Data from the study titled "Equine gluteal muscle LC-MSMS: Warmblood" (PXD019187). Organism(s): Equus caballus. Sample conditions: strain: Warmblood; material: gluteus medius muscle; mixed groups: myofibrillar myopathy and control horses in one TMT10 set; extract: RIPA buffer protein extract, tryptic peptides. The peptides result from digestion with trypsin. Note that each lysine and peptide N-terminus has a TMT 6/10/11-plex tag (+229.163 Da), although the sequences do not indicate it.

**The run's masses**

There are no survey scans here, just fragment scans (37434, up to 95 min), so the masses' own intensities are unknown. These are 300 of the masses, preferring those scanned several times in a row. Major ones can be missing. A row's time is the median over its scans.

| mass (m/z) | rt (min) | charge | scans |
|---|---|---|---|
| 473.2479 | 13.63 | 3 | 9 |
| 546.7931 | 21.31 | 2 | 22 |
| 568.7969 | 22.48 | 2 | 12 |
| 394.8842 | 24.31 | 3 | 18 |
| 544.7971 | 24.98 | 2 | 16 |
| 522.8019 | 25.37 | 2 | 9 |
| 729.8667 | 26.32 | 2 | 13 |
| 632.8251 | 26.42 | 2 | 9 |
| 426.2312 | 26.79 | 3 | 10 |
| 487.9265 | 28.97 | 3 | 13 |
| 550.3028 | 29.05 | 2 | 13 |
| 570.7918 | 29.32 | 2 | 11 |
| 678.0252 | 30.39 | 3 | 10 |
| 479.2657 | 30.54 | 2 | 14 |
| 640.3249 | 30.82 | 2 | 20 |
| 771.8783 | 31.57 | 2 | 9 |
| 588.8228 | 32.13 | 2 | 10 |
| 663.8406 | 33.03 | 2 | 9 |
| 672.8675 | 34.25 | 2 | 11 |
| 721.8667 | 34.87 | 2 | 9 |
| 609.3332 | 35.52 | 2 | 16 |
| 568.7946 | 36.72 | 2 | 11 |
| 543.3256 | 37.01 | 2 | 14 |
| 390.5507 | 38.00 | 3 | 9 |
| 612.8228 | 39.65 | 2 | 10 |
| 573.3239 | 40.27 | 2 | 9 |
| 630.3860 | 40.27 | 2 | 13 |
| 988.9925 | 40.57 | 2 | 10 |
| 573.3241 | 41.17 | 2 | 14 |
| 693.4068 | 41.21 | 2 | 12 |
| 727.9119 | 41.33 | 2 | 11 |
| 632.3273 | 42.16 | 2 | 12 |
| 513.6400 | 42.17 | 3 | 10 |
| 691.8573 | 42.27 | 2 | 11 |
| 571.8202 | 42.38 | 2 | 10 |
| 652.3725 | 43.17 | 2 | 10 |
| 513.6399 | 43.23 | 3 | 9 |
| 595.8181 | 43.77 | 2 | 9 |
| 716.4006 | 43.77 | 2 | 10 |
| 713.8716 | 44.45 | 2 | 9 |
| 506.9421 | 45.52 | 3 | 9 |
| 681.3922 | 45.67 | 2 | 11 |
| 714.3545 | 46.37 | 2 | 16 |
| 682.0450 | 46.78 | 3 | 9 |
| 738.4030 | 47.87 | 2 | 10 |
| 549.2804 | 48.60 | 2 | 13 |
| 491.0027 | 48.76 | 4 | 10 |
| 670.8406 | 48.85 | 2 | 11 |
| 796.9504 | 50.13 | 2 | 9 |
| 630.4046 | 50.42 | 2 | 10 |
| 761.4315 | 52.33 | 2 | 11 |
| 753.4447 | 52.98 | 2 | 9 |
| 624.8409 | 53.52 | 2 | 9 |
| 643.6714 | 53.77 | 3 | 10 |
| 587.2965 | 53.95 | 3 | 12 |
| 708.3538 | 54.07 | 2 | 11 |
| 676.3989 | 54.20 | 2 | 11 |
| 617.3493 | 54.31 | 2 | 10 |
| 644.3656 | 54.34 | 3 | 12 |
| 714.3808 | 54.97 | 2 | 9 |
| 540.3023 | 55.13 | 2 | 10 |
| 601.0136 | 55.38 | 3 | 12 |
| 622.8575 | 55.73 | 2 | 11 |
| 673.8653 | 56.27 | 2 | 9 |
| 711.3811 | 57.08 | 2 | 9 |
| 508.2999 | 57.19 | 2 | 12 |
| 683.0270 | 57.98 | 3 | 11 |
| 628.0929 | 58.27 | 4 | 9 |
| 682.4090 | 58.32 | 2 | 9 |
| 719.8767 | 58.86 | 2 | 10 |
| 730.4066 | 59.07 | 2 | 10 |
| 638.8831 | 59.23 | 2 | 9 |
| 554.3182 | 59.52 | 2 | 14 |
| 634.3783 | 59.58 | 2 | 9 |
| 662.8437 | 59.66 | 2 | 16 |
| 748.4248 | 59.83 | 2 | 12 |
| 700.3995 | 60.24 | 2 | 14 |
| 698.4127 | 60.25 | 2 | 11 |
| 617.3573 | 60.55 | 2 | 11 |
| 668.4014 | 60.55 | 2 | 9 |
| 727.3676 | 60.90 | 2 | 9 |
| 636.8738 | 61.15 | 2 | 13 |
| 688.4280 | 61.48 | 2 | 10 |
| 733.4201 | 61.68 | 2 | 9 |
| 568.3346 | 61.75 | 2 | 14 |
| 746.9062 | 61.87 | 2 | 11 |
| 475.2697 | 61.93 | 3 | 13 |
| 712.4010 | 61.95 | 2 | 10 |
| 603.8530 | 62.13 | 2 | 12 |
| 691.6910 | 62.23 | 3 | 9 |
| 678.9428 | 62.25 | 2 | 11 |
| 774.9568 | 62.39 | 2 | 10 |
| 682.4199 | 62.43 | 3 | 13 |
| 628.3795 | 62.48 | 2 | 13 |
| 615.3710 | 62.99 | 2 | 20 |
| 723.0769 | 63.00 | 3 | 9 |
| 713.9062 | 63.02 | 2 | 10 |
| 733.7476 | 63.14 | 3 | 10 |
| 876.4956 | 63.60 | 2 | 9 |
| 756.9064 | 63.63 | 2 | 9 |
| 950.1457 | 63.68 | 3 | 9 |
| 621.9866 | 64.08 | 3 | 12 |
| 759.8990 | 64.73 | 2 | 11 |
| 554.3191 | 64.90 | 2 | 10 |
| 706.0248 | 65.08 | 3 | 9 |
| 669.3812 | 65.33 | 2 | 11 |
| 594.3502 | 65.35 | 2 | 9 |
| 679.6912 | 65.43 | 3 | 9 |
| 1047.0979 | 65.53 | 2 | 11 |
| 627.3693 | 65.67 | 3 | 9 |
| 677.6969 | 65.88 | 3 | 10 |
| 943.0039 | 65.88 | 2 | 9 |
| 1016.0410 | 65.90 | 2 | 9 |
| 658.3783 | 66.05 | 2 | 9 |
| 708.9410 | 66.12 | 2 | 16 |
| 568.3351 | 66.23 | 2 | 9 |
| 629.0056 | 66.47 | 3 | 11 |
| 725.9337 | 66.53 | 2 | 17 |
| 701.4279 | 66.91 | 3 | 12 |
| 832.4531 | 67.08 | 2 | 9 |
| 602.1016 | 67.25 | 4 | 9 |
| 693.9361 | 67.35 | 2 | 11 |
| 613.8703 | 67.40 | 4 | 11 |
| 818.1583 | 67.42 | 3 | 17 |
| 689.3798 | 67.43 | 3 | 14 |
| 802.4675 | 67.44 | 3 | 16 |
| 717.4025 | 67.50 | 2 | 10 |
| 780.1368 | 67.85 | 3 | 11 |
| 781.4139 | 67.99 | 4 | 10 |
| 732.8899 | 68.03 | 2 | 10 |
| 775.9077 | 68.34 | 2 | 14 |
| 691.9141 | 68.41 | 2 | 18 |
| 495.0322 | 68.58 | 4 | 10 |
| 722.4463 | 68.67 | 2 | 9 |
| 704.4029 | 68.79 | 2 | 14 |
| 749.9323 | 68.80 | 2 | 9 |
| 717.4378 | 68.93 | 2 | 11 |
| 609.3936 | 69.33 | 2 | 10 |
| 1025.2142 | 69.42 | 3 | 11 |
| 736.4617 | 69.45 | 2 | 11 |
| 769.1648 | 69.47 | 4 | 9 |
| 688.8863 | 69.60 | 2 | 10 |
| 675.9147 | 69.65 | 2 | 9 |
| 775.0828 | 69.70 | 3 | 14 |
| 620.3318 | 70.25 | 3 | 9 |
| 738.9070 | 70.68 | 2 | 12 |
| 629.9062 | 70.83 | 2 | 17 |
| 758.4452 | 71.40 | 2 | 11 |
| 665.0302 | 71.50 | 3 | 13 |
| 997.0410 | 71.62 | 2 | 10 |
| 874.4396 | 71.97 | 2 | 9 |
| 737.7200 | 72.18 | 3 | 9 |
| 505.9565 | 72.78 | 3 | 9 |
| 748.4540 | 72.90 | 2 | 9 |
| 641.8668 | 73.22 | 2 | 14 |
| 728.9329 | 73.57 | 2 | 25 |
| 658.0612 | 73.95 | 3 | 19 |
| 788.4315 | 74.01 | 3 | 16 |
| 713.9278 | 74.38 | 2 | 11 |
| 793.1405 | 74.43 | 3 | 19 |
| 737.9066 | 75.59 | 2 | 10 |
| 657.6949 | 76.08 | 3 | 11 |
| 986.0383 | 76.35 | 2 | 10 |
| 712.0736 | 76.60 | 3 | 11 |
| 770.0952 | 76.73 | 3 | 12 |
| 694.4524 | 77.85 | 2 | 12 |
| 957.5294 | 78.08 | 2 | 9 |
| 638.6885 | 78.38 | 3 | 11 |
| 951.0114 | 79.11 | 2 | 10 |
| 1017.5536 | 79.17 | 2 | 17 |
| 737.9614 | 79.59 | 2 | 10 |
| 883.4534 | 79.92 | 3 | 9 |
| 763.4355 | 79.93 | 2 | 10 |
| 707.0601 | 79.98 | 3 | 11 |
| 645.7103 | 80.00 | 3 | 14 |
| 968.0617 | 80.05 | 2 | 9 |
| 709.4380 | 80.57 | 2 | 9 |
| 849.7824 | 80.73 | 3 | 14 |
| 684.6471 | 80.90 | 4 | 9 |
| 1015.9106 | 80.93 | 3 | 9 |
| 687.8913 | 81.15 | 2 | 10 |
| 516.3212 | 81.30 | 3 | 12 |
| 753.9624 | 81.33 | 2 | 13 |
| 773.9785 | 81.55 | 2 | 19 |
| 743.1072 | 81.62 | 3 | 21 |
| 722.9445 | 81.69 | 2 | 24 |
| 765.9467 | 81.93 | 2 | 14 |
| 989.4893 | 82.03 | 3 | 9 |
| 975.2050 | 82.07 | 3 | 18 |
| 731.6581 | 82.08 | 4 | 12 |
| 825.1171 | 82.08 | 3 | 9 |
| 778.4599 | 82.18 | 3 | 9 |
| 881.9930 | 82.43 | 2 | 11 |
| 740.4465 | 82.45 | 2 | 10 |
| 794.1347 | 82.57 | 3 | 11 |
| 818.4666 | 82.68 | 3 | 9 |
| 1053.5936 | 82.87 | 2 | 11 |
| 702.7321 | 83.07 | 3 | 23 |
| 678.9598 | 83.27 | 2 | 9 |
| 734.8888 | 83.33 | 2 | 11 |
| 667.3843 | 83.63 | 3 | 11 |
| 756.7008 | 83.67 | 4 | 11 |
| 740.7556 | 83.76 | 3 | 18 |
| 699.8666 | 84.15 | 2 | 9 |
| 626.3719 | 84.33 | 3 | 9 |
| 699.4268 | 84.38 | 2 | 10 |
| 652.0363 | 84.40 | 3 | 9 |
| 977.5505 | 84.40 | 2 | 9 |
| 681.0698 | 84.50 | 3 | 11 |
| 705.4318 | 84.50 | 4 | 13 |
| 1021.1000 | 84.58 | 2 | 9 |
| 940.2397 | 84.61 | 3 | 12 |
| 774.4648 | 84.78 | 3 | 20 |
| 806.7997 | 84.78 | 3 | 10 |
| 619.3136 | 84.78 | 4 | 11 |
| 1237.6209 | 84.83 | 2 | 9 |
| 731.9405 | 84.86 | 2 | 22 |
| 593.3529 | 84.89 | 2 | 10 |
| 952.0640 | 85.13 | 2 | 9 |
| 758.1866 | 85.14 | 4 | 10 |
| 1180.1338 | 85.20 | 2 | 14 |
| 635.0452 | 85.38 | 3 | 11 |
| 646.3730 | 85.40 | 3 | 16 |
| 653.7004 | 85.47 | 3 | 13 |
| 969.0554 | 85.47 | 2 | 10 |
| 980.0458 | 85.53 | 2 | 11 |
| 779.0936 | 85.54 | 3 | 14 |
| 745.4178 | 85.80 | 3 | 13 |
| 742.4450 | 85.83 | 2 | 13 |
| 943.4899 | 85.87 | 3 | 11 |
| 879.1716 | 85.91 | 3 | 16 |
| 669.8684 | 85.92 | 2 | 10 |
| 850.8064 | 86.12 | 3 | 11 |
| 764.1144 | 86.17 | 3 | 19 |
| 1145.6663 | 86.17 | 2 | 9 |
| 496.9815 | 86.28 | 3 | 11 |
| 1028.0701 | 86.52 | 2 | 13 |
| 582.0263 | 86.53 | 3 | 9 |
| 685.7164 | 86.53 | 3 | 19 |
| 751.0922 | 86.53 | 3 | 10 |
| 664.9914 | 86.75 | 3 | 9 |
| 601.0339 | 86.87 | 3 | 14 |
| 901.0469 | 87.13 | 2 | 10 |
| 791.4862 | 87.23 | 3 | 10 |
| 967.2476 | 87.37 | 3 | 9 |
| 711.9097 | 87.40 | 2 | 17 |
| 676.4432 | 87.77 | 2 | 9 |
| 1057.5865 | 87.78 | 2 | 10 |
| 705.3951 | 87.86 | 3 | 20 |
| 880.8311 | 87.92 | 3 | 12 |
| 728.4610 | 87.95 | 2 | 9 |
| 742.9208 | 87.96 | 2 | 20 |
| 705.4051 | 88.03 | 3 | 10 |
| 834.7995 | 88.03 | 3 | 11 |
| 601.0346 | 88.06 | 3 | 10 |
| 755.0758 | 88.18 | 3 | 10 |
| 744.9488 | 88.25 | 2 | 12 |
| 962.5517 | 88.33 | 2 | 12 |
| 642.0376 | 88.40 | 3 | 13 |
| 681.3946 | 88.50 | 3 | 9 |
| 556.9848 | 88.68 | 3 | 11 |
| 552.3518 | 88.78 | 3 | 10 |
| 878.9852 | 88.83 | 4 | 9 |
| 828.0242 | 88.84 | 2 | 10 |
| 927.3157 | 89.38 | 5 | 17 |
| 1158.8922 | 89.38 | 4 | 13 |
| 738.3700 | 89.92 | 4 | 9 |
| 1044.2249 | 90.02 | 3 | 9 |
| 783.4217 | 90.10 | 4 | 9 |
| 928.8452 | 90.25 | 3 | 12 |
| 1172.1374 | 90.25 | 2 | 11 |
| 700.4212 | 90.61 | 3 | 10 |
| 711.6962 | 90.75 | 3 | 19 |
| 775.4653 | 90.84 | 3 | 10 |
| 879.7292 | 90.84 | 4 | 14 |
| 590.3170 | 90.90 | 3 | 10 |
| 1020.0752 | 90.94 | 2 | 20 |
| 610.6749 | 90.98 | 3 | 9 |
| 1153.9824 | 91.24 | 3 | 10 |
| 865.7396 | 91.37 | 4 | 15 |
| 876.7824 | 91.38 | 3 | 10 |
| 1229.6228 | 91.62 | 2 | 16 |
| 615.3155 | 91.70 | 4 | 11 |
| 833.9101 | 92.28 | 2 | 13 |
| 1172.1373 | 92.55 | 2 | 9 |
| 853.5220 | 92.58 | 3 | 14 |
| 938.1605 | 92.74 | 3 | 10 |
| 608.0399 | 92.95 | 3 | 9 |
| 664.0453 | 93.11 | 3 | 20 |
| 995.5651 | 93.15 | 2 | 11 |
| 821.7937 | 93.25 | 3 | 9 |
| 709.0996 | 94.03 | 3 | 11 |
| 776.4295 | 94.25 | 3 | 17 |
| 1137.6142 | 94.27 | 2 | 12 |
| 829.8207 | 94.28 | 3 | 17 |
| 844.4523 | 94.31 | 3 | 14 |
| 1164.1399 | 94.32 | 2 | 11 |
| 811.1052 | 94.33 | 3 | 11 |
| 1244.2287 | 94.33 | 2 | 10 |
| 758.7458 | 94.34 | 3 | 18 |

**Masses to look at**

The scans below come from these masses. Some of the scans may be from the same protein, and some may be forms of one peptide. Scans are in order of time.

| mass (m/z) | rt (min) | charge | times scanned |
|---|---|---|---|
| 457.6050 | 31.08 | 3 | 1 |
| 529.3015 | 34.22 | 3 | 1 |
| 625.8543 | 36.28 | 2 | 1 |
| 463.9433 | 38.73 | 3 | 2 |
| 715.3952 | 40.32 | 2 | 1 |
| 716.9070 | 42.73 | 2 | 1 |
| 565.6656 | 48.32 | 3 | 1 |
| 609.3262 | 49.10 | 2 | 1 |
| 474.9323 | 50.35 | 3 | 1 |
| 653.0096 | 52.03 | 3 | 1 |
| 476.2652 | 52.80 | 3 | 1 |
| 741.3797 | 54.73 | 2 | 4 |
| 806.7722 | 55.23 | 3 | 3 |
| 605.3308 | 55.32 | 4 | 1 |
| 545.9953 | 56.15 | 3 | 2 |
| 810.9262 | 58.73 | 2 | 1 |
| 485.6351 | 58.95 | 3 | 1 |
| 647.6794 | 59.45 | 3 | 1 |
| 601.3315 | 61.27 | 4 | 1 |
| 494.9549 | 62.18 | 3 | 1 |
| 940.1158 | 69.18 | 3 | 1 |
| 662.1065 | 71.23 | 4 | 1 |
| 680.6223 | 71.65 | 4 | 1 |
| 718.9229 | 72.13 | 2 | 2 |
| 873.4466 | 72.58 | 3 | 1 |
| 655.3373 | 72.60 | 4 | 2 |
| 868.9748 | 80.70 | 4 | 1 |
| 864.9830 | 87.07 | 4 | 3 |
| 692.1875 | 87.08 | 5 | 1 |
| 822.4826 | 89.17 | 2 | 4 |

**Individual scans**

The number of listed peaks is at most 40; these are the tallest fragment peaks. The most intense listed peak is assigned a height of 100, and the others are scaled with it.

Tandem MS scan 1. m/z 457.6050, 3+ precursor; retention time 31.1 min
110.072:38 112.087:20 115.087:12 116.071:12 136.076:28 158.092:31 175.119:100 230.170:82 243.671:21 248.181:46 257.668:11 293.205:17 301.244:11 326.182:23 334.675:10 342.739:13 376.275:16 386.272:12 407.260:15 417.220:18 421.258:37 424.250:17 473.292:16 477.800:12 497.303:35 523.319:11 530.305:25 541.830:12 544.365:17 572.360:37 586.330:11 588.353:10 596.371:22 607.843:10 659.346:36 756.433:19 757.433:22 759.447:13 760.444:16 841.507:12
Candidate sequences:
* RQVVELQNR 99%
Source protein: Protein Hook homolog 3 (HOOK3, A0A9L0SJP7)
What each peak is: 112.09: imm(R-NH3) | 158.09: y1-NH3 | 175.12: y1 | 230.17: tag ion | 257.67: b2++ | 386.27: b1 | 417.22: y3 | 421.26: b5++ | 477.80: b6++ | 497.30: b2-NH3 | 530.31: y4 | 541.83: b7++ | 596.37: b3-NH3 | 659.35: y5 | 841.51: b5

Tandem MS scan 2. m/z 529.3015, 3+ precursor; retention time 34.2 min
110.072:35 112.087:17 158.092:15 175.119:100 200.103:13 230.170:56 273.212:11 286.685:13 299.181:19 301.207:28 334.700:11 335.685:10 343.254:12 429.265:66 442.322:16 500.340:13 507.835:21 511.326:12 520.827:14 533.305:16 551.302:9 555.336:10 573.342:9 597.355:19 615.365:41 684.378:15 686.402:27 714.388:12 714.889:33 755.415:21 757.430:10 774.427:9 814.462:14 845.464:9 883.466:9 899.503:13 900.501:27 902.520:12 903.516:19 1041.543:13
Candidate sequences:
* AQVSAQAEQLRR 99%
Source protein: Apolipoprotein A-IV (APOA4, A0A5F5PEE6)
What each peak is: 112.09: imm(R-NH3) | 158.09: y1-NH3 | 175.12: y1 | 200.10: int AQ | 230.17: tag ion | 273.21: a1 | 286.69: y4++ | 301.21: b1 | 429.27: b2 | 500.34: a3 | 555.34: y4-NH3 | 597.36: b4-H2O | 615.37: b4 | 684.38: y5-NH3 | 686.40: b5 | 755.42: y6-NH3 | 814.46: b6 | 883.47: y7-NH3 | 900.50: y7 | 1041.54: y9-NH3

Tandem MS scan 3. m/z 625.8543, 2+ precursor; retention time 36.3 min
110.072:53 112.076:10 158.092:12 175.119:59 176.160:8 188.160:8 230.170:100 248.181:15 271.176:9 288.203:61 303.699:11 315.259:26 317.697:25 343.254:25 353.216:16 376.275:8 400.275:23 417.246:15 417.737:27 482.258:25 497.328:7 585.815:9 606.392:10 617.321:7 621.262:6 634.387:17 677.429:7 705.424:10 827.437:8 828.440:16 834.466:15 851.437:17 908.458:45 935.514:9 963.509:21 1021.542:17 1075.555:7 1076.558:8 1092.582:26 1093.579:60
Candidate sequences:
* LGPHAEELR 99%
Source protein: Apolipoprotein A-IV (APOA4, A0A5F5PEE6)
What each peak is: 110.07: imm(H) | 158.09: y1-NH3 | 175.12: y1 | 230.17: tag ion | 271.18: y2-NH3 | 288.20: y2 | 315.26: a1 | 317.70: b4++ | 343.25: b1 | 353.22: b5++ | 400.28: b2 | 417.25: y3 | 417.74: b6++ | 482.26: b7++ | 497.33: b3 | 606.39: a4 | 617.32: y5 | 634.39: b4 | 677.43: a5 | 705.42: b5 | 834.47: b6 | 851.44: y7 | 908.46: y8 | 935.51: a7 | 963.51: b7

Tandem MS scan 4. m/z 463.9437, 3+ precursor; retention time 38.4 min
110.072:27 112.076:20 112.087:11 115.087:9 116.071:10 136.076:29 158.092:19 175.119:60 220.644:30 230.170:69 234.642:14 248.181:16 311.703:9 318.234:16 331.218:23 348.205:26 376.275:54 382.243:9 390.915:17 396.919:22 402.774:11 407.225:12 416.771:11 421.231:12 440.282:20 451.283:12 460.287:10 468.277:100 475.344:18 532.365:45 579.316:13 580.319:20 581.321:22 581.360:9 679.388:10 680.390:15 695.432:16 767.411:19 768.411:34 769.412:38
Candidate sequences:
* HAGSLLNHRR 65%
Source protein: Zinc finger protein 646 (ZNF646, A0A9L0RQ61), if the peptide is right
What each peak is: 110.07: imm(H) | 112.09: imm(R-NH3) | 158.09: y1-NH3 | 175.12: y1 | 230.17: tag ion | 234.64: y3++ | 331.22: y2 | 348.21: b5++ | 468.28: y3

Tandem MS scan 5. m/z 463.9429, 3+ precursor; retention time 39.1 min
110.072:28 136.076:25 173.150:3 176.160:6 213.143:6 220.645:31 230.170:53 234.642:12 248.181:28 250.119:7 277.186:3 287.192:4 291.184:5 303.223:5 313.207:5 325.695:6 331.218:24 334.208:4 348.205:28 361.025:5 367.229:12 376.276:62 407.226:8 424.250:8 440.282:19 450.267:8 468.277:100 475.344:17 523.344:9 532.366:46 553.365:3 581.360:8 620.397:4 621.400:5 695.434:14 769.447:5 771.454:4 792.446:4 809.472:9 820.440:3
Candidate sequences:
* HAGSLLNHRR 55%
Source protein: Zinc finger protein 646 (ZNF646, A0A9L0RQ61), if the peptide is right
What each peak is: 110.07: imm(H) | 230.17: tag ion | 234.64: y3++ | 313.21: y2-H2O | 331.22: y2 | 348.21: b5++ | 367.23: b1 | 450.27: y3-H2O | 468.28: y3

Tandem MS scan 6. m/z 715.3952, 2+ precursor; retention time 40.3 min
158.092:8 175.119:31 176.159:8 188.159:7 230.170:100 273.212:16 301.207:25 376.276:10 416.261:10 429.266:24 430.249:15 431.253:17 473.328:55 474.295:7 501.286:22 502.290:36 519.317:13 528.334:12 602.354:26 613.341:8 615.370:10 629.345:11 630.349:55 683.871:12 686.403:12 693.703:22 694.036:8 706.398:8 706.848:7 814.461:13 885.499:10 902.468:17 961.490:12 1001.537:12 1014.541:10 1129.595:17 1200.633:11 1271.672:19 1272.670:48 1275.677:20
Against scan 2, the neutral mass is about 156.11 Da lighter. Shared peaks include that scan's b1, b2, b4, b5, b6 and y1.
Candidate sequences:
* AQVSAQAEQLR 99%
Source protein: Apolipoprotein A-IV (APOA4, A0A5F5PEE6)
What each peak is: 158.09: y1-NH3 | 175.12: y1 | 230.17: tag ion | 273.21: a1 | 301.21: b1 | 416.26: y3 | 429.27: b2 | 528.33: b3 | 615.37: b4 | 686.40: b5 | 706.40: prec-H2O++ | 814.46: b6 | 885.50: b7 | 902.47: y8 | 1001.54: y9 | 1014.54: b8 | 1129.60: y10

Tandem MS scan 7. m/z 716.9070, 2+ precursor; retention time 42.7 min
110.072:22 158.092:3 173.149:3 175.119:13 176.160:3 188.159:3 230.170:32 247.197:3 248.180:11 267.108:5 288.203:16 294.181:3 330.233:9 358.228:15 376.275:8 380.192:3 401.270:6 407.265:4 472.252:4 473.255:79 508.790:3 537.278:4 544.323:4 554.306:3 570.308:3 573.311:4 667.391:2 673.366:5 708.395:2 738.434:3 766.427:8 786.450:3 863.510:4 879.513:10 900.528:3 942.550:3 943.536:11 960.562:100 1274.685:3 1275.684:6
Candidate sequences:
* QDPPVIHELR 99%
Source protein: DnaJ heat shock protein family (Hsp40) member B4 (DNAJB4, F6PM07)
What each peak is: 110.07: imm(H) | 158.09: y1-NH3 | 175.12: y1 | 230.17: tag ion | 267.11: int HE | 288.20: y2 | 294.18: int PPV | 330.23: a1 | 358.23: b1 | 380.19: int IHE | 407.27: int PPVI | 473.26: b2 | 508.79: b7++ | 537.28: y4-NH3 | 544.32: int PPVIH | 554.31: y4 | 570.31: b3 | 573.31: b8++ | 667.39: y5 | 673.37: int PPVIHE | 708.40: prec-NH3++ | 738.43: a5 | 766.43: b5 | 863.51: y7 | 879.51: b6 | 942.55: y8-H2O | 943.54: y8-NH3 | 960.56: y8

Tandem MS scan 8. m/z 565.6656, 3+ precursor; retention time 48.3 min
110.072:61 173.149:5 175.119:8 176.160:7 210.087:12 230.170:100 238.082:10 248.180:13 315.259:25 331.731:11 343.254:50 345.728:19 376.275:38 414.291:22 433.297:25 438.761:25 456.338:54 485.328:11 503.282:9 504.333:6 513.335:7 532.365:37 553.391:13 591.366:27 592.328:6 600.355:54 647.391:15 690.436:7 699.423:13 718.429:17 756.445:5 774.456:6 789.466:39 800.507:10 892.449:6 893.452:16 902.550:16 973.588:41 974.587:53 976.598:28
Candidate sequences:
* LLPHADEVSQK 99%
Source protein: Apolipoprotein A-IV (APOA4, A0A5F5PEE6)
What each peak is: 110.07: imm(H) | 230.17: tag ion | 315.26: a1 | 343.25: b1 | 345.73: b4++ | 376.28: y1 | 438.76: b6++ | 456.34: b2 | 503.28: b7++ | 504.33: y2 | 553.39: b3 | 591.37: y3

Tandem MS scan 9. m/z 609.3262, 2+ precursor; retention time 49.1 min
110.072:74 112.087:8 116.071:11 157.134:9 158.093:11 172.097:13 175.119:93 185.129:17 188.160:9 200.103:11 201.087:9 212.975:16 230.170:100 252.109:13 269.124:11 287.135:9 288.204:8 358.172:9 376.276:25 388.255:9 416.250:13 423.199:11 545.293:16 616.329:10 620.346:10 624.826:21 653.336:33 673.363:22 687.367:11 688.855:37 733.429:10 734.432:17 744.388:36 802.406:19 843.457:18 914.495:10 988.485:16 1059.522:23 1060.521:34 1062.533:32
Candidate sequences:
* WEAAGVAER 99%
Source protein: MHC class I heavy chain (MHCB3, Q30484)
What each peak is: 112.09: imm(R-NH3) | 158.09: y1-NH3 | 175.12: y1 | 200.10: int AAG | 230.17: tag ion | 287.14: y2-NH3 | 358.17: y3-NH3 | 388.26: a1 | 416.25: b1 | 545.29: b2 | 616.33: b3 | 673.36: y7 | 687.37: b4 | 744.39: b5 | 802.41: y8 | 843.46: b6 | 914.50: b7

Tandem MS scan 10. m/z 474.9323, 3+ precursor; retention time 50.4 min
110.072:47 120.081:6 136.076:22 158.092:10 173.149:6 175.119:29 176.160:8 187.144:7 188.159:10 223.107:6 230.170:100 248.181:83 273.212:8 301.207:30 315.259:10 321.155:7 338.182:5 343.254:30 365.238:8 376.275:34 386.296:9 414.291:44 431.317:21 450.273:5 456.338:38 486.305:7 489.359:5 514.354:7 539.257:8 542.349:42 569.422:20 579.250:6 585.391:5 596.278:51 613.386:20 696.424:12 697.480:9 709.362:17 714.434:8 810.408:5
Candidate sequences:
* ALQATIGNSYR 99%
Source protein: Lysosome-associated membrane glycoprotein 1 (LAMP1, A0A9L0TAL9)
What each peak is: 136.08: imm(Y) | 158.09: y1-NH3 | 175.12: y1 | 230.17: tag ion | 273.21: a1 | 301.21: b1 | 321.16: y2-NH3 | 338.18: y2 | 386.30: a2 | 414.29: b2 | 514.35: a3 | 539.26: y4 | 542.35: b3 | 579.25: y5-NH3 | 585.39: a4 | 596.28: y5 | 613.39: b4 | 696.42: b5-H2O | 709.36: y6 | 714.43: b5 | 810.41: y7

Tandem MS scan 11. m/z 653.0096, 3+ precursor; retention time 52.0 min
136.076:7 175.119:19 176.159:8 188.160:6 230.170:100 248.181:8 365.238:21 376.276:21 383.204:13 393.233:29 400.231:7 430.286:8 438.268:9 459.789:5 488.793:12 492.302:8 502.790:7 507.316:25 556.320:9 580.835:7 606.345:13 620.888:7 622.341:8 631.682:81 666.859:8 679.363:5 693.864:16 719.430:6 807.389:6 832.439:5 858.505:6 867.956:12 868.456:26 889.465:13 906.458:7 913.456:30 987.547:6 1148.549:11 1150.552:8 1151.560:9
Candidate sequences:
* YVNLREPSM(ox)DMK 99%
Source protein: NADH dehydrogenase [ubiquinone] iron-sulfur protein 8, mitochondrial (NDUFS8, A0A9L0TR49)
What each peak is: 136.08: imm(Y) | 230.17: tag ion | 365.24: a1 | 376.28: y1 | 383.20: int REP | 393.23: b1 | 438.27: b5++ | 492.30: b2 | 502.79: b6++ | 507.32: y2 | 606.35: b3 | 622.34: y3 | 631.68: prec-CH4SO+++ | 719.43: b4 | 858.51: b5-NH3 | 889.47: y6-CH4SO | 987.55: b6-NH3

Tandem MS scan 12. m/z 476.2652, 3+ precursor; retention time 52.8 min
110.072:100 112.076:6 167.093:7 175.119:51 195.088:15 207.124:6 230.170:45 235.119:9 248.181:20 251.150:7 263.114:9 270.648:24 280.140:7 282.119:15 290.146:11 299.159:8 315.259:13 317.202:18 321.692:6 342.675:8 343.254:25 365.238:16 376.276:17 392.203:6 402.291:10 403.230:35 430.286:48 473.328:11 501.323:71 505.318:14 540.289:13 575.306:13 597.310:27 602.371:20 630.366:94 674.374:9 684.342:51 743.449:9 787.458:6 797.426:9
Candidate sequences:
* SLAELSGHLDR 99%
Source protein: Apolipoprotein A-IV (APOA4, A0A5F5PEE6)
What each peak is: 110.07: imm(H) | 167.09: int GH-CO | 175.12: y1 | 195.09: int GH | 230.17: tag ion | 251.15: int HL | 270.65: y4++ | 282.12: int SGH | 290.15: y2 | 299.16: y5++ | 317.20: b1 | 342.68: y6++ | 402.29: a2 | 403.23: y3 | 430.29: b2 | 473.33: a3 | 501.32: b3 | 540.29: y4 | 597.31: y5 | 602.37: a4 | 630.37: b4 | 684.34: y6 | 743.45: b5 | 797.43: y7

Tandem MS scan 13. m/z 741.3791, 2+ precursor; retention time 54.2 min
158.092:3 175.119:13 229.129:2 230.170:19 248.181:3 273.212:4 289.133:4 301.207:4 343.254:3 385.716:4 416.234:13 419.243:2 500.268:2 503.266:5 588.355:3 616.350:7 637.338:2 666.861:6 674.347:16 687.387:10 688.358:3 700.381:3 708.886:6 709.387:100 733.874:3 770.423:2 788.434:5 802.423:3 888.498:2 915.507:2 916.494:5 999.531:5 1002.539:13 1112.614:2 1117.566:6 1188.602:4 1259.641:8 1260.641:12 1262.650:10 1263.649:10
Candidate sequences:
* ADSLATQM(ox)LMR 98%
Source protein: Sarcalumenin (SRL, F6WRB4)
What each peak is: 158.09: y1-NH3 | 175.12: y1 | 230.17: tag ion | 273.21: a1 | 289.13: y2-NH3 | 301.21: b1 | 416.23: b2 | 419.24: y3 | 503.27: b3 | 588.36: a4 | 616.35: b4 | 687.39: b5 | 709.39: prec-CH4SO++ | 770.42: b6-H2O | 788.43: b6 | 802.42: y7-CH4SO | 888.50: a7 | 915.51: y8-CH4SO | 916.49: b7 | 999.53: b8-CH4SO | 1002.54: y9-CH4SO | 1112.61: b9-CH4SO | 1117.57: y10-CH4SO

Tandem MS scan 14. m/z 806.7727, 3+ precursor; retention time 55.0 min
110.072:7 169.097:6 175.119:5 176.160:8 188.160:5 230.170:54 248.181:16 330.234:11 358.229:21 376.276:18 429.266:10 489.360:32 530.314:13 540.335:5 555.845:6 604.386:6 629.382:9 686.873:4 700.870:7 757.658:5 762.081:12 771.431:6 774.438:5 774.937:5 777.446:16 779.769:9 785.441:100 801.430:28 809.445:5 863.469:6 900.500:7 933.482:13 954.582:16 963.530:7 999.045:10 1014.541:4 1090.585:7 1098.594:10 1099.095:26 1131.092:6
Candidate sequences:
* QATVGDVNTERPGM(ox)LDLK 99%
Source protein: Acyl-CoA-binding protein (DBI, A0A5F5PJZ0)
What each peak is: 230.17: tag ion | 330.23: a1 | 358.23: b1 | 376.28: y1 | 429.27: b2 | 489.36: y2 | 530.31: b3 | 604.39: y3 | 629.38: b4 | 700.87: b11++ | 777.45: y12-CH4SO++ | 785.44: prec-CH4SO+++ | 801.43: b6 | 809.45: y12++ | 900.50: b7 | 954.58: y7-CH4SO | 1014.54: b8

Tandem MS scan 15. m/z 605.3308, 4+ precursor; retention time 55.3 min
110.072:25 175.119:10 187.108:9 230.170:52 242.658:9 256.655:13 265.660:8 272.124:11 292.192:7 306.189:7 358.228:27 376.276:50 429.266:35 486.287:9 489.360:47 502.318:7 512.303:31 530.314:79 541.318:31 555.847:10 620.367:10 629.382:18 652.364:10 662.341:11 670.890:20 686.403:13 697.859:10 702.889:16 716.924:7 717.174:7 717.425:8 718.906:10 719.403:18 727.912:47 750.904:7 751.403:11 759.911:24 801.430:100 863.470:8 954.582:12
Same neutral mass as scan 14, at another charge and at about the same time. The peaks in common include scan 14's b1, b2, b3, b4, b6, y1 and y2.
Candidate sequences:
* QATVGDVNTERPGM(ox)LDLK 99%
Source protein: Acyl-CoA-binding protein (DBI, A0A5F5PJZ0)
What each peak is: 230.17: tag ion | 272.12: int VGD | 358.23: b1 | 376.28: y1 | 429.27: b2 | 489.36: y2 | 502.32: a3 | 512.30: b3-H2O | 530.31: b3 | 620.37: y9-CH4SO++ | 629.38: b4 | 652.36: y9++ | 670.89: y10-CH4SO++ | 686.40: b5 | 702.89: y10++ | 727.91: y11-CH4SO++ | 750.90: y11-H2O++ | 751.40: y11-NH3++ | 759.91: y11++ | 801.43: b6 | 954.58: y7-CH4SO

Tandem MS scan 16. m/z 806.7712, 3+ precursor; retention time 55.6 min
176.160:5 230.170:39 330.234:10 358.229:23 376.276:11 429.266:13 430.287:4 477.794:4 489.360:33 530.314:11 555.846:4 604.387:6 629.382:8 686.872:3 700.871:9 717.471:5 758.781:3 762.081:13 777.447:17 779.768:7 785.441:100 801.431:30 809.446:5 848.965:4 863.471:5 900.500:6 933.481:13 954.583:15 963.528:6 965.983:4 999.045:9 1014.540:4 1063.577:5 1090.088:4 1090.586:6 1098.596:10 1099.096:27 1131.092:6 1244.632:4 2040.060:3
The same neutral mass as scan 15, at another charge and at about the same time. The peaks in common include that scan's b1, b2, b3, b4, b6, y1 and y2.
Candidate sequences:
* QATVGDVNTERPGM(ox)LDLK 98%
Source protein: Acyl-CoA-binding protein (DBI, A0A5F5PJZ0)
What each peak is: 230.17: tag ion | 330.23: a1 | 358.23: b1 | 376.28: y1 | 429.27: b2 | 489.36: y2 | 530.31: b3 | 604.39: y3 | 629.38: b4 | 700.87: b11++ | 717.47: y4 | 777.45: y12-CH4SO++ | 785.44: prec-CH4SO+++ | 801.43: b6 | 809.45: y12++ | 900.50: b7 | 954.58: y7-CH4SO | 1014.54: b8 | 1244.63: b10

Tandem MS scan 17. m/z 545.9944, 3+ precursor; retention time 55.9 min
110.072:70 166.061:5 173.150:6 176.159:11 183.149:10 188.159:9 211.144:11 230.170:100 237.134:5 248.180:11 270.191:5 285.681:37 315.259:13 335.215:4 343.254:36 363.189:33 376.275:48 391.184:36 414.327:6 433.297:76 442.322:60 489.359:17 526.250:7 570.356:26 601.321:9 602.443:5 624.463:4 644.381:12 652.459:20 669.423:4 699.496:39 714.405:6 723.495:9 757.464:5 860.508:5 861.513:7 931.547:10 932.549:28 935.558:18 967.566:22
Candidate sequences:
* LVPLAEDVHGK 99%
Source protein: Apolipoprotein A-IV (APOA4, A0A5F5PEE6)
What each peak is: 110.07: imm(H) | 183.15: int PL-CO | 211.14: int PL | 230.17: tag ion | 237.13: int VH | 285.68: y3++ | 315.26: a1 | 335.22: y4++ | 343.25: b1 | 376.28: y1 | 414.33: a2 | 433.30: y2 | 442.32: b2 | 526.25: int PLAED | 570.36: y3 | 624.46: a4 | 652.46: b4 | 669.42: y4 | 723.50: b5 | 967.57: b7

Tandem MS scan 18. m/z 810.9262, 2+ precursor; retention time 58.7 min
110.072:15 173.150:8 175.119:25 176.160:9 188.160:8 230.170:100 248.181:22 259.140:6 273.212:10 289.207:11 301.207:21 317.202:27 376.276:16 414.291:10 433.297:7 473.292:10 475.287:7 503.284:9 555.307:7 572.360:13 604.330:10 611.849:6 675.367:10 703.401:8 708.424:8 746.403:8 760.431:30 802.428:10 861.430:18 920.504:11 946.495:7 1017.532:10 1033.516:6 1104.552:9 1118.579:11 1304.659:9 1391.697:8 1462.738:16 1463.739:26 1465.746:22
Candidate sequences:
* SWTAADTAAQITR 99%
Source protein: MHC class I heavy chain (MHCB3, Q30484)
What each peak is: 175.12: y1 | 230.17: tag ion | 259.14: y2-NH3 | 289.21: a1 | 317.20: b1 | 475.29: a2 | 503.28: b2 | 604.33: b3 | 675.37: b4 | 746.40: b5 | 760.43: y7 | 861.43: b6 | 946.50: y9 | 1017.53: y10 | 1033.52: b8 | 1104.55: b9 | 1118.58: y11 | 1304.66: y12

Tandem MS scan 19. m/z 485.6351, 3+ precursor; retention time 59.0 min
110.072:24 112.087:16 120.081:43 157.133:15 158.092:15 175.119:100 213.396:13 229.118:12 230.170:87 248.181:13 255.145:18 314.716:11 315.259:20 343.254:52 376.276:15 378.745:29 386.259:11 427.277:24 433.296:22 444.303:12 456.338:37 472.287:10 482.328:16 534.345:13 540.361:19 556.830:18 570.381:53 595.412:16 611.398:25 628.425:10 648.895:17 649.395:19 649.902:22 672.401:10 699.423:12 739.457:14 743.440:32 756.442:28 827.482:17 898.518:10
Candidate sequences:
* IINEGAAILRR 99%
Source protein: a variant or close relative of Serine/threonine-protein phosphatase (PPP3CA, A0A5F5Q2F5)
What each peak is: 112.09: imm(R-NH3) | 158.09: y1-NH3 | 175.12: y1 | 230.17: tag ion | 314.72: y5++ | 315.26: a1 | 343.25: b1 | 378.75: y7++ | 427.28: y3-NH3 | 444.30: y3 | 456.34: b2 | 540.36: y4-NH3 | 556.83: y10++ | 570.38: b3 | 611.40: y5-NH3 | 628.43: y5 | 699.42: b4 | 739.46: y7-NH3 | 756.44: b5 | 827.48: b6 | 898.52: b7

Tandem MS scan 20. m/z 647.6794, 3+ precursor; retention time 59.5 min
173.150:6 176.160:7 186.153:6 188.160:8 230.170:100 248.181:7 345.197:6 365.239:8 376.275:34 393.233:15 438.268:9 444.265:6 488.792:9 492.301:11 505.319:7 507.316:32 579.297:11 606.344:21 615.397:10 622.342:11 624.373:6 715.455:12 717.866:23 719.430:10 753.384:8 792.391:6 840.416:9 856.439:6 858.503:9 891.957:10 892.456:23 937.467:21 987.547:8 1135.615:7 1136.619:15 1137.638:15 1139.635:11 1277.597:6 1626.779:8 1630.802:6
Compared with scan 11, the neutral mass is about 15.99 Da lighter. The peaks in common include scan 11's b1, b2, b3, b4, b5++, y1, y2 and y3.
Candidate sequences:
* YVNLREPSMDMK 99%
Source protein: NADH dehydrogenase [ubiquinone] iron-sulfur protein 8, mitochondrial (NDUFS8, A0A9L0TR49)
What each peak is: 230.17: tag ion | 365.24: a1 | 376.28: y1 | 393.23: b1 | 438.27: b5++ | 492.30: b2 | 507.32: y2 | 606.34: b3 | 622.34: y3 | 717.87: b10++ | 719.43: b4 | 753.38: y4 | 840.42: y5 | 858.50: b5-NH3 | 937.47: y6 | 987.55: b6-NH3

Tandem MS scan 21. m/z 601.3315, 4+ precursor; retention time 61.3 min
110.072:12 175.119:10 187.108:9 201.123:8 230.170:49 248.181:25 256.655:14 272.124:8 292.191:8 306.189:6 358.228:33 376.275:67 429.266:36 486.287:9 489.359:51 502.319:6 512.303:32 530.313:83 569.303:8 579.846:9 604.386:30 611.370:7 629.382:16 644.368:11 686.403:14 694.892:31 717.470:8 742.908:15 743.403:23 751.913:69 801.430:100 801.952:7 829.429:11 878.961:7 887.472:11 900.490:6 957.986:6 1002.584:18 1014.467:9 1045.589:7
Compared with scan 16, the neutral mass is about 15.99 Da lighter. Shared peaks include scan 16's b3, b4, b6, b7, y1, y2, y3 and y4.
Candidate sequences:
* QATVGDVNTERPGMLDLK 99%
Source protein: Acyl-CoA-binding protein (DBI, A0A5F5PJZ0)
What each peak is: 201.12: int TV | 230.17: tag ion | 272.12: int VGD | 358.23: b1 | 376.28: y1 | 429.27: b2 | 489.36: y2 | 502.32: a3 | 512.30: b3-H2O | 530.31: b3 | 579.85: y8++ | 604.39: y3 | 611.37: b4-H2O | 629.38: b4 | 644.37: y9++ | 686.40: b5 | 694.89: y10++ | 717.47: y4 | 742.91: y11-H2O++ | 743.40: y11-NH3++ | 751.91: y11++ | 801.43: b6 | 878.96: y14-NH3++ | 887.47: y14++ | 900.49: b7 | 1002.58: y7

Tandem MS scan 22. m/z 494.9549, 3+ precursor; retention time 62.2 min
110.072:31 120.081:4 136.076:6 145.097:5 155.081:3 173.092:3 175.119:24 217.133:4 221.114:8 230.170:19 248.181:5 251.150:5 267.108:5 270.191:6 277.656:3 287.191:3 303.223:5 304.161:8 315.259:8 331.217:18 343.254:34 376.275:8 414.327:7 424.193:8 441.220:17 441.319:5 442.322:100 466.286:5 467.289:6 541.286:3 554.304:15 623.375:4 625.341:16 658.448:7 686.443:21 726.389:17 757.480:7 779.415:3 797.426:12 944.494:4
Candidate sequences:
* LVPFATALHER 99%
Source protein: Apolipoprotein A-IV (APOA4, A0A5F5PEE6)
What each peak is: 110.07: imm(H) | 120.08: imm(F) | 145.10: int AT-CO | 155.08: int AT-H2O | 173.09: int AT | 175.12: y1 | 221.11: y3++ | 230.17: tag ion | 251.15: int LH | 267.11: int HE | 277.66: y4++ | 304.16: y2 | 315.26: a1 | 343.25: b1 | 414.33: a2 | 424.19: y3-NH3 | 441.22: y3 | 442.32: b2 | 554.30: y4 | 625.34: y5 | 658.45: a4 | 686.44: b4 | 726.39: y6 | 757.48: b5 | 779.42: y7-H2O | 797.43: y7 | 944.49: y8

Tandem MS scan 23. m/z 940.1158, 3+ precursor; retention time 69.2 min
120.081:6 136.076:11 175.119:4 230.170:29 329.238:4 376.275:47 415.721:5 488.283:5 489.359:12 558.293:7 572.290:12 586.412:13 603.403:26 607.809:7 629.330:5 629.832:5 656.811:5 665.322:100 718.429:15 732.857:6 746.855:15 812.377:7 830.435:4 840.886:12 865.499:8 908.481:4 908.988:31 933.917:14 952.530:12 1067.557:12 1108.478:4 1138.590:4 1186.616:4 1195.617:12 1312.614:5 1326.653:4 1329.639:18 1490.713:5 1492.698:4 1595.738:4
Candidate sequences:
* ERWEQGQADYMGADSFDNIK 99%
Source protein: glycogenin glucosyltransferase (GYG1, A0A9L0SQX5)
What each peak is: 120.08: imm(F) | 136.08: imm(Y) | 230.17: tag ion | 376.28: y1 | 415.72: b4++ | 489.36: y2 | 572.29: b7++ | 603.40: y3 | 607.81: b8++ | 656.81: b9-NH3++ | 665.32: b9++ | 718.43: y4 | 746.86: b10++ | 812.38: b11++ | 830.44: b4 | 840.89: b12++ | 865.50: y5 | 933.92: b14++ | 952.53: y6 | 1067.56: y7 | 1108.48: b17++ | 1138.59: y8 | 1195.62: y9 | 1312.61: b9-NH3 | 1326.65: y10 | 1329.64: b9 | 1492.70: b10

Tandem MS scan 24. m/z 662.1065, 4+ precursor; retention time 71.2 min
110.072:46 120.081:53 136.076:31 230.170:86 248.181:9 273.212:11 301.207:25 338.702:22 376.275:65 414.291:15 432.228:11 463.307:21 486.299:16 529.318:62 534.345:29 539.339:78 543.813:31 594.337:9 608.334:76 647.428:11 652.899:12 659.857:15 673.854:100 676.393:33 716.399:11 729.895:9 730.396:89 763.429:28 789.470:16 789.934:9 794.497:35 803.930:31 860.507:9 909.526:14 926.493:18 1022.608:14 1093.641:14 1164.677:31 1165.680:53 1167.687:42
Candidate sequences:
* TKPADDEMLFIYSHYK 99%
Source protein: Acyl-CoA-binding protein (DBI, A0A5F5PJZ0)
What each peak is: 110.07: imm(H) | 120.08: imm(F) | 136.08: imm(Y) | 230.17: tag ion | 338.70: y3++ | 376.28: y1 | 486.30: b5++ | 539.34: y2 | 543.81: b6++ | 608.33: b7++ | 673.85: b8++ | 676.39: y3 | 730.40: b9++ | 763.43: y4 | 803.93: b10++ | 926.49: y5
Looks chimeric with: ALDFIASK/2 at m/z 661.90, with 414.29: b2 | 463.31: y2 | 529.32: b3 | 534.35: y3 | 647.43: y4 | 789.47: b5 | 794.50: y5 | 860.51: b6 | 909.53: y6 | 1022.61: y7

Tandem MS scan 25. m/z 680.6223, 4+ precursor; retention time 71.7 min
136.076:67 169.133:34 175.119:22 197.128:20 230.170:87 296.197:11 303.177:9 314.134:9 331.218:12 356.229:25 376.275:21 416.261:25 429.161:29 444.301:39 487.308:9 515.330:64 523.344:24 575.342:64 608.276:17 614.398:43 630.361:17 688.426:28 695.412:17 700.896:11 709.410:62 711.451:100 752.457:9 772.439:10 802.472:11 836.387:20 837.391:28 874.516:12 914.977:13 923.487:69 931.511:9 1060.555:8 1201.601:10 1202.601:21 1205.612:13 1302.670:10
Candidate sequences:
* TLMLNEEKPTDDYPVVLQR 99%
Source protein: Sarcalumenin (SRL, F6WRB4)
What each peak is: 136.08: imm(Y) | 169.13: int PV-CO | 175.12: y1 | 197.13: int PV | 230.17: tag ion | 296.20: int PVV | 303.18: y2 | 314.13: int PTD | 331.22: b1 | 356.23: y6++ | 416.26: y3 | 429.16: int PTDD | 444.30: b2 | 487.31: int EK | 515.33: y4 | 575.34: b3 | 614.40: y5 | 688.43: b4 | 700.90: b8-NH3++ | 709.41: b8++ | 711.45: y6 | 802.47: b5 | 874.52: y7 | 914.98: b12-NH3++ | 923.49: b12++ | 931.51: b6 | 1060.56: b7 | 1205.61: y10 | 1302.67: y11

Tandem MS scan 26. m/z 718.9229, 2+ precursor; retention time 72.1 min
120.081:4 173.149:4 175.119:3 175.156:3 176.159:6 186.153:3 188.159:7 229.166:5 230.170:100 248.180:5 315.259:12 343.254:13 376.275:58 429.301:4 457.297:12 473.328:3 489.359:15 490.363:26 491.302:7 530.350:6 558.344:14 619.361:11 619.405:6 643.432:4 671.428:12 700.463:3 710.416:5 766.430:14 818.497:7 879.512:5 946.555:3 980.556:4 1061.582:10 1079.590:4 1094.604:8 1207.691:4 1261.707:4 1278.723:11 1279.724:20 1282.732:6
Candidate sequences:
* LNTLFQDK 99%
Source protein: Apolipoprotein A-IV (APOA4, A0A5F5PEE6)
What each peak is: 120.08: imm(F) | 230.17: tag ion | 315.26: a1 | 343.25: b1 | 376.28: y1 | 429.30: a2 | 457.30: b2 | 491.30: y2 | 530.35: a3 | 558.34: b3 | 619.36: y3 | 643.43: a4 | 671.43: b4 | 710.42: prec-NH3++ | 766.43: y4 | 818.50: b5 | 879.51: y5 | 946.56: b6 | 980.56: y6 | 1061.58: b7 | 1094.60: y7

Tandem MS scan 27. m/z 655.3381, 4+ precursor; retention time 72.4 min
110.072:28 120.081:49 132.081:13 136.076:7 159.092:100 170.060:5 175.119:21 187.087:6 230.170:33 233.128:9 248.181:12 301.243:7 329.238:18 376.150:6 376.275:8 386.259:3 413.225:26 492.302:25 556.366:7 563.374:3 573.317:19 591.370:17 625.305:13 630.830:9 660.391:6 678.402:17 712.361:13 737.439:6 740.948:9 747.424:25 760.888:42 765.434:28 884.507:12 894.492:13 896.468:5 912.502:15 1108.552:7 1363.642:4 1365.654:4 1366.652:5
Candidate sequences:
* VYVSSFWPYDYKPDTHR 99%
Source protein: Sarcalumenin (SRL, F6WRB4)
What each peak is: 110.07: imm(H) | 120.08: imm(F) | 136.08: imm(Y) | 159.09: imm(W) | 175.12: y1 | 230.17: tag ion | 301.24: a1 | 329.24: b1 | 376.15: int PYD | 413.23: y3 | 492.30: b2 | 563.37: a3 | 573.32: y7++ | 591.37: b3 | 625.31: y5 | 630.83: y8++ | 660.39: b4-H2O | 678.40: b4 | 712.36: y9++ | 737.44: a5 | 747.42: b5-H2O | 760.89: y10++ | 765.43: b5 | 884.51: a6 | 894.49: b6-H2O | 896.47: int PYDYK | 912.50: b6

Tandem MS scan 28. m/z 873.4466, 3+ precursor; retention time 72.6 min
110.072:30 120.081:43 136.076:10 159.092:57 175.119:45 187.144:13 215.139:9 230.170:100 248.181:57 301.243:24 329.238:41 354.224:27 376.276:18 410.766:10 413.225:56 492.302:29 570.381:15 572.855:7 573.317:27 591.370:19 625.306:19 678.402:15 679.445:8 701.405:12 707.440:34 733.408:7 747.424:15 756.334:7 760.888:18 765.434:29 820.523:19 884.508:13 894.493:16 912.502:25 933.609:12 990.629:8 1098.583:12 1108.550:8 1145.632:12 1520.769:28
The same neutral mass as scan 27, at another charge and at about the same time. Shared peaks include scan 27's b4, b5, b6, y1, y3, y5, y7++ and y10++.
Candidate sequences:
* VYVSSFWPYDYKPDTHR 99%
Source protein: Sarcalumenin (SRL, F6WRB4)
What each peak is: 110.07: imm(H) | 120.08: imm(F) | 136.08: imm(Y) | 159.09: imm(W) | 175.12: y1 | 230.17: tag ion | 301.24: a1 | 329.24: b1 | 413.23: y3 | 492.30: b2 | 573.32: y7++ | 591.37: b3 | 625.31: y5 | 678.40: b4 | 733.41: int DYKP | 747.42: b5-H2O | 760.89: y10++ | 765.43: b5 | 884.51: a6 | 894.49: b6-H2O | 912.50: b6 | 1098.58: b7 | 1145.63: y7 | 1520.77: y10

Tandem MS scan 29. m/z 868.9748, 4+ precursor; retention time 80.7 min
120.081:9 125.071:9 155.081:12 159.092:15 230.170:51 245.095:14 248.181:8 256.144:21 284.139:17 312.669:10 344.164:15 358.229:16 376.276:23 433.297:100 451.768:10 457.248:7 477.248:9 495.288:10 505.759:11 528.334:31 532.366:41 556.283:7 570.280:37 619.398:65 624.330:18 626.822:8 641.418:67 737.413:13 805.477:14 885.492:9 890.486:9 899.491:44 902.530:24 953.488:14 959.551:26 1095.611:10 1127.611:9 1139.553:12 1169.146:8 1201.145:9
Candidate sequences:
* QHEITDGEITSKPM(ox)VLFLGPWSVGK 99%
Source protein: Sarcalumenin (SRL, F6WRB4)
What each peak is: 120.08: imm(F) | 155.08: int GP | 159.09: imm(W) | 230.17: tag ion | 245.10: int PM(ox) | 256.14: int PW-CO | 284.14: int PW | 312.67: b3++ | 344.16: int PM(ox)V | 358.23: b1 | 376.28: y1 | 433.30: y2 | 451.77: y6++ | 457.25: int PM(ox)VL | 477.25: b6++ | 495.29: b2 | 505.76: b7++ | 532.37: y3 | 570.28: b8++ | 619.40: y4 | 624.33: b3 | 626.82: b9++ | 737.41: b4 | 805.48: y5 | 890.49: b12-H2O++ | 899.49: b12++ | 902.53: y6 | 953.49: b6 | 959.55: y7 | 1127.61: b16++ | 1139.55: b8 | 1201.15: b17++

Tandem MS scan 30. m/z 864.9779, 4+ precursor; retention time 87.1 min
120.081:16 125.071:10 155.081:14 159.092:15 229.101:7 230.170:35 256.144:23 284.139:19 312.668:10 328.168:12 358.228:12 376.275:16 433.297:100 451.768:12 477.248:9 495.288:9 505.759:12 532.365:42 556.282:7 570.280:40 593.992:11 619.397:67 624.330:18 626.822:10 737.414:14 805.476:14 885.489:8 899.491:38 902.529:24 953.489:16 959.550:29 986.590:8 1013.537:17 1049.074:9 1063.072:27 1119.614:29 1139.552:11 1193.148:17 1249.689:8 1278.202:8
Against scan 29, the neutral mass is about 15.99 Da lighter. Recurring here: that scan's y1, y2, y3, y4, y5, y6, y6++ and y7. Shifted by that mass, divided by the ion's charge: that scan's b16++ to 1119.61, b17++ to 1193.15.
Candidate sequences:
* QHEITDGEITSKPMVLFLGPWSVGK 99%
Source protein: Sarcalumenin (SRL, F6WRB4)
What each peak is: 120.08: imm(F) | 155.08: int GP | 159.09: imm(W) | 229.10: int PM | 230.17: tag ion | 256.14: int PW-CO | 284.14: int PW | 312.67: b3++ | 328.17: int PMV | 358.23: b1 | 376.28: y1 | 433.30: y2 | 451.77: y6++ | 477.25: b6++ | 495.29: b2 | 505.76: b7++ | 532.37: y3 | 570.28: b8++ | 619.40: y4 | 624.33: b3 | 626.82: b9++ | 737.41: b4 | 805.48: y5 | 899.49: b12++ | 902.53: y6 | 953.49: b6 | 959.55: y7 | 1013.54: b14++ | 1063.07: b15++ | 1119.61: b16++ | 1139.55: b8 | 1193.15: b17++ | 1249.69: b18++ | 1278.20: b19++

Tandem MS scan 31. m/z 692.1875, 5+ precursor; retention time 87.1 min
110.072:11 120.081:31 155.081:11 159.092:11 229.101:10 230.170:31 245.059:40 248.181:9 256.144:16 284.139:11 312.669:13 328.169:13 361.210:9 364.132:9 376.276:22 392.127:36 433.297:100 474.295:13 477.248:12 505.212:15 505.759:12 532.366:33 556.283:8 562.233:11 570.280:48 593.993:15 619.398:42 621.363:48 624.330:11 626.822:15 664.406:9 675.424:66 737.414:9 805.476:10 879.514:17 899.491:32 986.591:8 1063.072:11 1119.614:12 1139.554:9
The same neutral mass as scan 30, at another charge and at about the same time. The peaks in common include scan 30's b12++, b15++, b16++, y1, y2, y3, y4 and y5.
Candidate sequences:
* QHEITDGEITSKPMVLFLGPWSVGK 99%
Source protein: Sarcalumenin (SRL, F6WRB4)
What each peak is: 110.07: imm(H) | 120.08: imm(F) | 155.08: int GP | 159.09: imm(W) | 229.10: int PM | 230.17: tag ion | 256.14: int PW-CO | 284.14: int PW | 312.67: b3++ | 328.17: int PMV | 376.28: y1 | 433.30: y2 | 477.25: b6++ | 505.76: b7++ | 532.37: y3 | 570.28: b8++ | 619.40: y4 | 624.33: b3 | 626.82: b9++ | 737.41: b4 | 805.48: y5 | 899.49: b12++ | 1063.07: b15++ | 1119.61: b16++ | 1139.55: b8

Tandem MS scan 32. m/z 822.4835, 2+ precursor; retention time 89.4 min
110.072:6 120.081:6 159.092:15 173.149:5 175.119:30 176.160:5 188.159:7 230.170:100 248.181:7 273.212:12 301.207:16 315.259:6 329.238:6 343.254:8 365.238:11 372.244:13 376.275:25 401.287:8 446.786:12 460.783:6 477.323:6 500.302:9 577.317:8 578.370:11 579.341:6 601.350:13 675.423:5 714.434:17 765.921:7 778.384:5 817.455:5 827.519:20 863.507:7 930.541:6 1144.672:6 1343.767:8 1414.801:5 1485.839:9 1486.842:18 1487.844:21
Candidate sequences:
* AAQTLLWTELIR 99%
Source protein: NADH dehydrogenase [ubiquinone] iron-sulfur protein 8, mitochondrial (NDUFS8, A0A9L0TR49)
What each peak is: 159.09: imm(W) | 175.12: y1 | 230.17: tag ion | 273.21: a1 | 301.21: b1 | 372.24: b2 | 401.29: y3 | 500.30: b3 | 601.35: b4 | 714.43: b5 | 817.46: y6 | 827.52: b6 | 930.54: y7 | 1144.67: y9 | 1343.77: y11

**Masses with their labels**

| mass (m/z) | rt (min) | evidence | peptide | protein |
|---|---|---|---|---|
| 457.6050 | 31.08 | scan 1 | RQVVELQNR | HOOK3 |
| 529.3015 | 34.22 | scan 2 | AQVSAQAEQLRR | APOA4 |
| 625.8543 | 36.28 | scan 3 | LGPHAEELR | APOA4 |
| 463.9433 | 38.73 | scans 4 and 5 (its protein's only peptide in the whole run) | HAGSLLNHRR (uncertain) | ZNF646, if the peptide is right (rests on one peptide) |
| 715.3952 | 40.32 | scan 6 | AQVSAQAEQLR | APOA4 |
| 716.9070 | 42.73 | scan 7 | QDPPVIHELR | DNAJB4 |
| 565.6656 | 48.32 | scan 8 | LLPHADEVSQK | APOA4 |
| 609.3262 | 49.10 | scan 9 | WEAAGVAER | MHCB3 |
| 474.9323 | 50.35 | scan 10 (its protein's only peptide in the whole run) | ALQATIGNSYR | LAMP1 (rests on one peptide) |
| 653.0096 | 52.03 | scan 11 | YVNLREPSM(ox)DMK | NDUFS8 |
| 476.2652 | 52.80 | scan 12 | SLAELSGHLDR | APOA4 |
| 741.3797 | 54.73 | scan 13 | ADSLATQM(ox)LMR | SRL |
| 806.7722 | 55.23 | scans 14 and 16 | QATVGDVNTERPGM(ox)LDLK | DBI |
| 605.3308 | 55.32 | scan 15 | QATVGDVNTERPGM(ox)LDLK | DBI |
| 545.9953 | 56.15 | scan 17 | LVPLAEDVHGK | APOA4 |
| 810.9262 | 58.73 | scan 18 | SWTAADTAAQITR | MHCB3 |
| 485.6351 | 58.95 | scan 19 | IINEGAAILRR | a variant or close relative of PPP3CA |
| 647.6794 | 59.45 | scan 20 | YVNLREPSMDMK | NDUFS8 |
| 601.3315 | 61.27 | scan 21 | QATVGDVNTERPGMLDLK | DBI |
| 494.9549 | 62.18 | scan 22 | LVPFATALHER | APOA4 |
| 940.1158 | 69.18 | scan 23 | ERWEQGQADYMGADSFDNIK | GYG1 |
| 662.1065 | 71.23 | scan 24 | TKPADDEMLFIYSHYK | DBI |
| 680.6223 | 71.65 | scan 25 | TLMLNEEKPTDDYPVVLQR | SRL |
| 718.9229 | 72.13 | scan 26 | LNTLFQDK | APOA4 |
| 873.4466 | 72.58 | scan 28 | VYVSSFWPYDYKPDTHR | SRL |
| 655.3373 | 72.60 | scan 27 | VYVSSFWPYDYKPDTHR | SRL |
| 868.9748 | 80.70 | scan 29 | QHEITDGEITSKPM(ox)VLFLGPWSVGK | SRL |
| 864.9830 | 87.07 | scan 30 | QHEITDGEITSKPMVLFLGPWSVGK | SRL |
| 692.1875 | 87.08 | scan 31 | QHEITDGEITSKPMVLFLGPWSVGK | SRL |
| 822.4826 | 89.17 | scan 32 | AAQTLLWTELIR | NDUFS8 |

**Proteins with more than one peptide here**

- Scans 2, 3, 6, 8, 12, 17, 22 and 26: 8 peptides of Apolipoprotein A-IV (APOA4, A0A5F5PEE6). These scans cover residues 58-65, 80-90, 113-123, 135-155, 267-277 and 288-298 of its 381 residues.
- Scans 9 and 18: 2 peptides of MHC class I heavy chain (MHCB3, Q30484). These scans cover residues 156-168 and 171-179 of its 359 residues.
- Scans 11, 20 and 32: 2 peptides of NADH dehydrogenase [ubiquinone] iron-sulfur protein 8, mitochondrial (NDUFS8, A0A9L0TR49). These scans cover residues 38-49 and 55-66 of its 215 residues.
- Scans 13, 25, 27, 28, 29, 30 and 31: 4 peptides of Sarcalumenin (SRL, F6WRB4). These scans cover residues 400-418, 441-465, 616-626 and 647-663 of its 832 residues.
- Scans 14, 15, 16, 21 and 24: 2 peptides of Acyl-CoA-binding protein (DBI, A0A5F5PJZ0). These scans cover residues 79-112 of its 148 residues.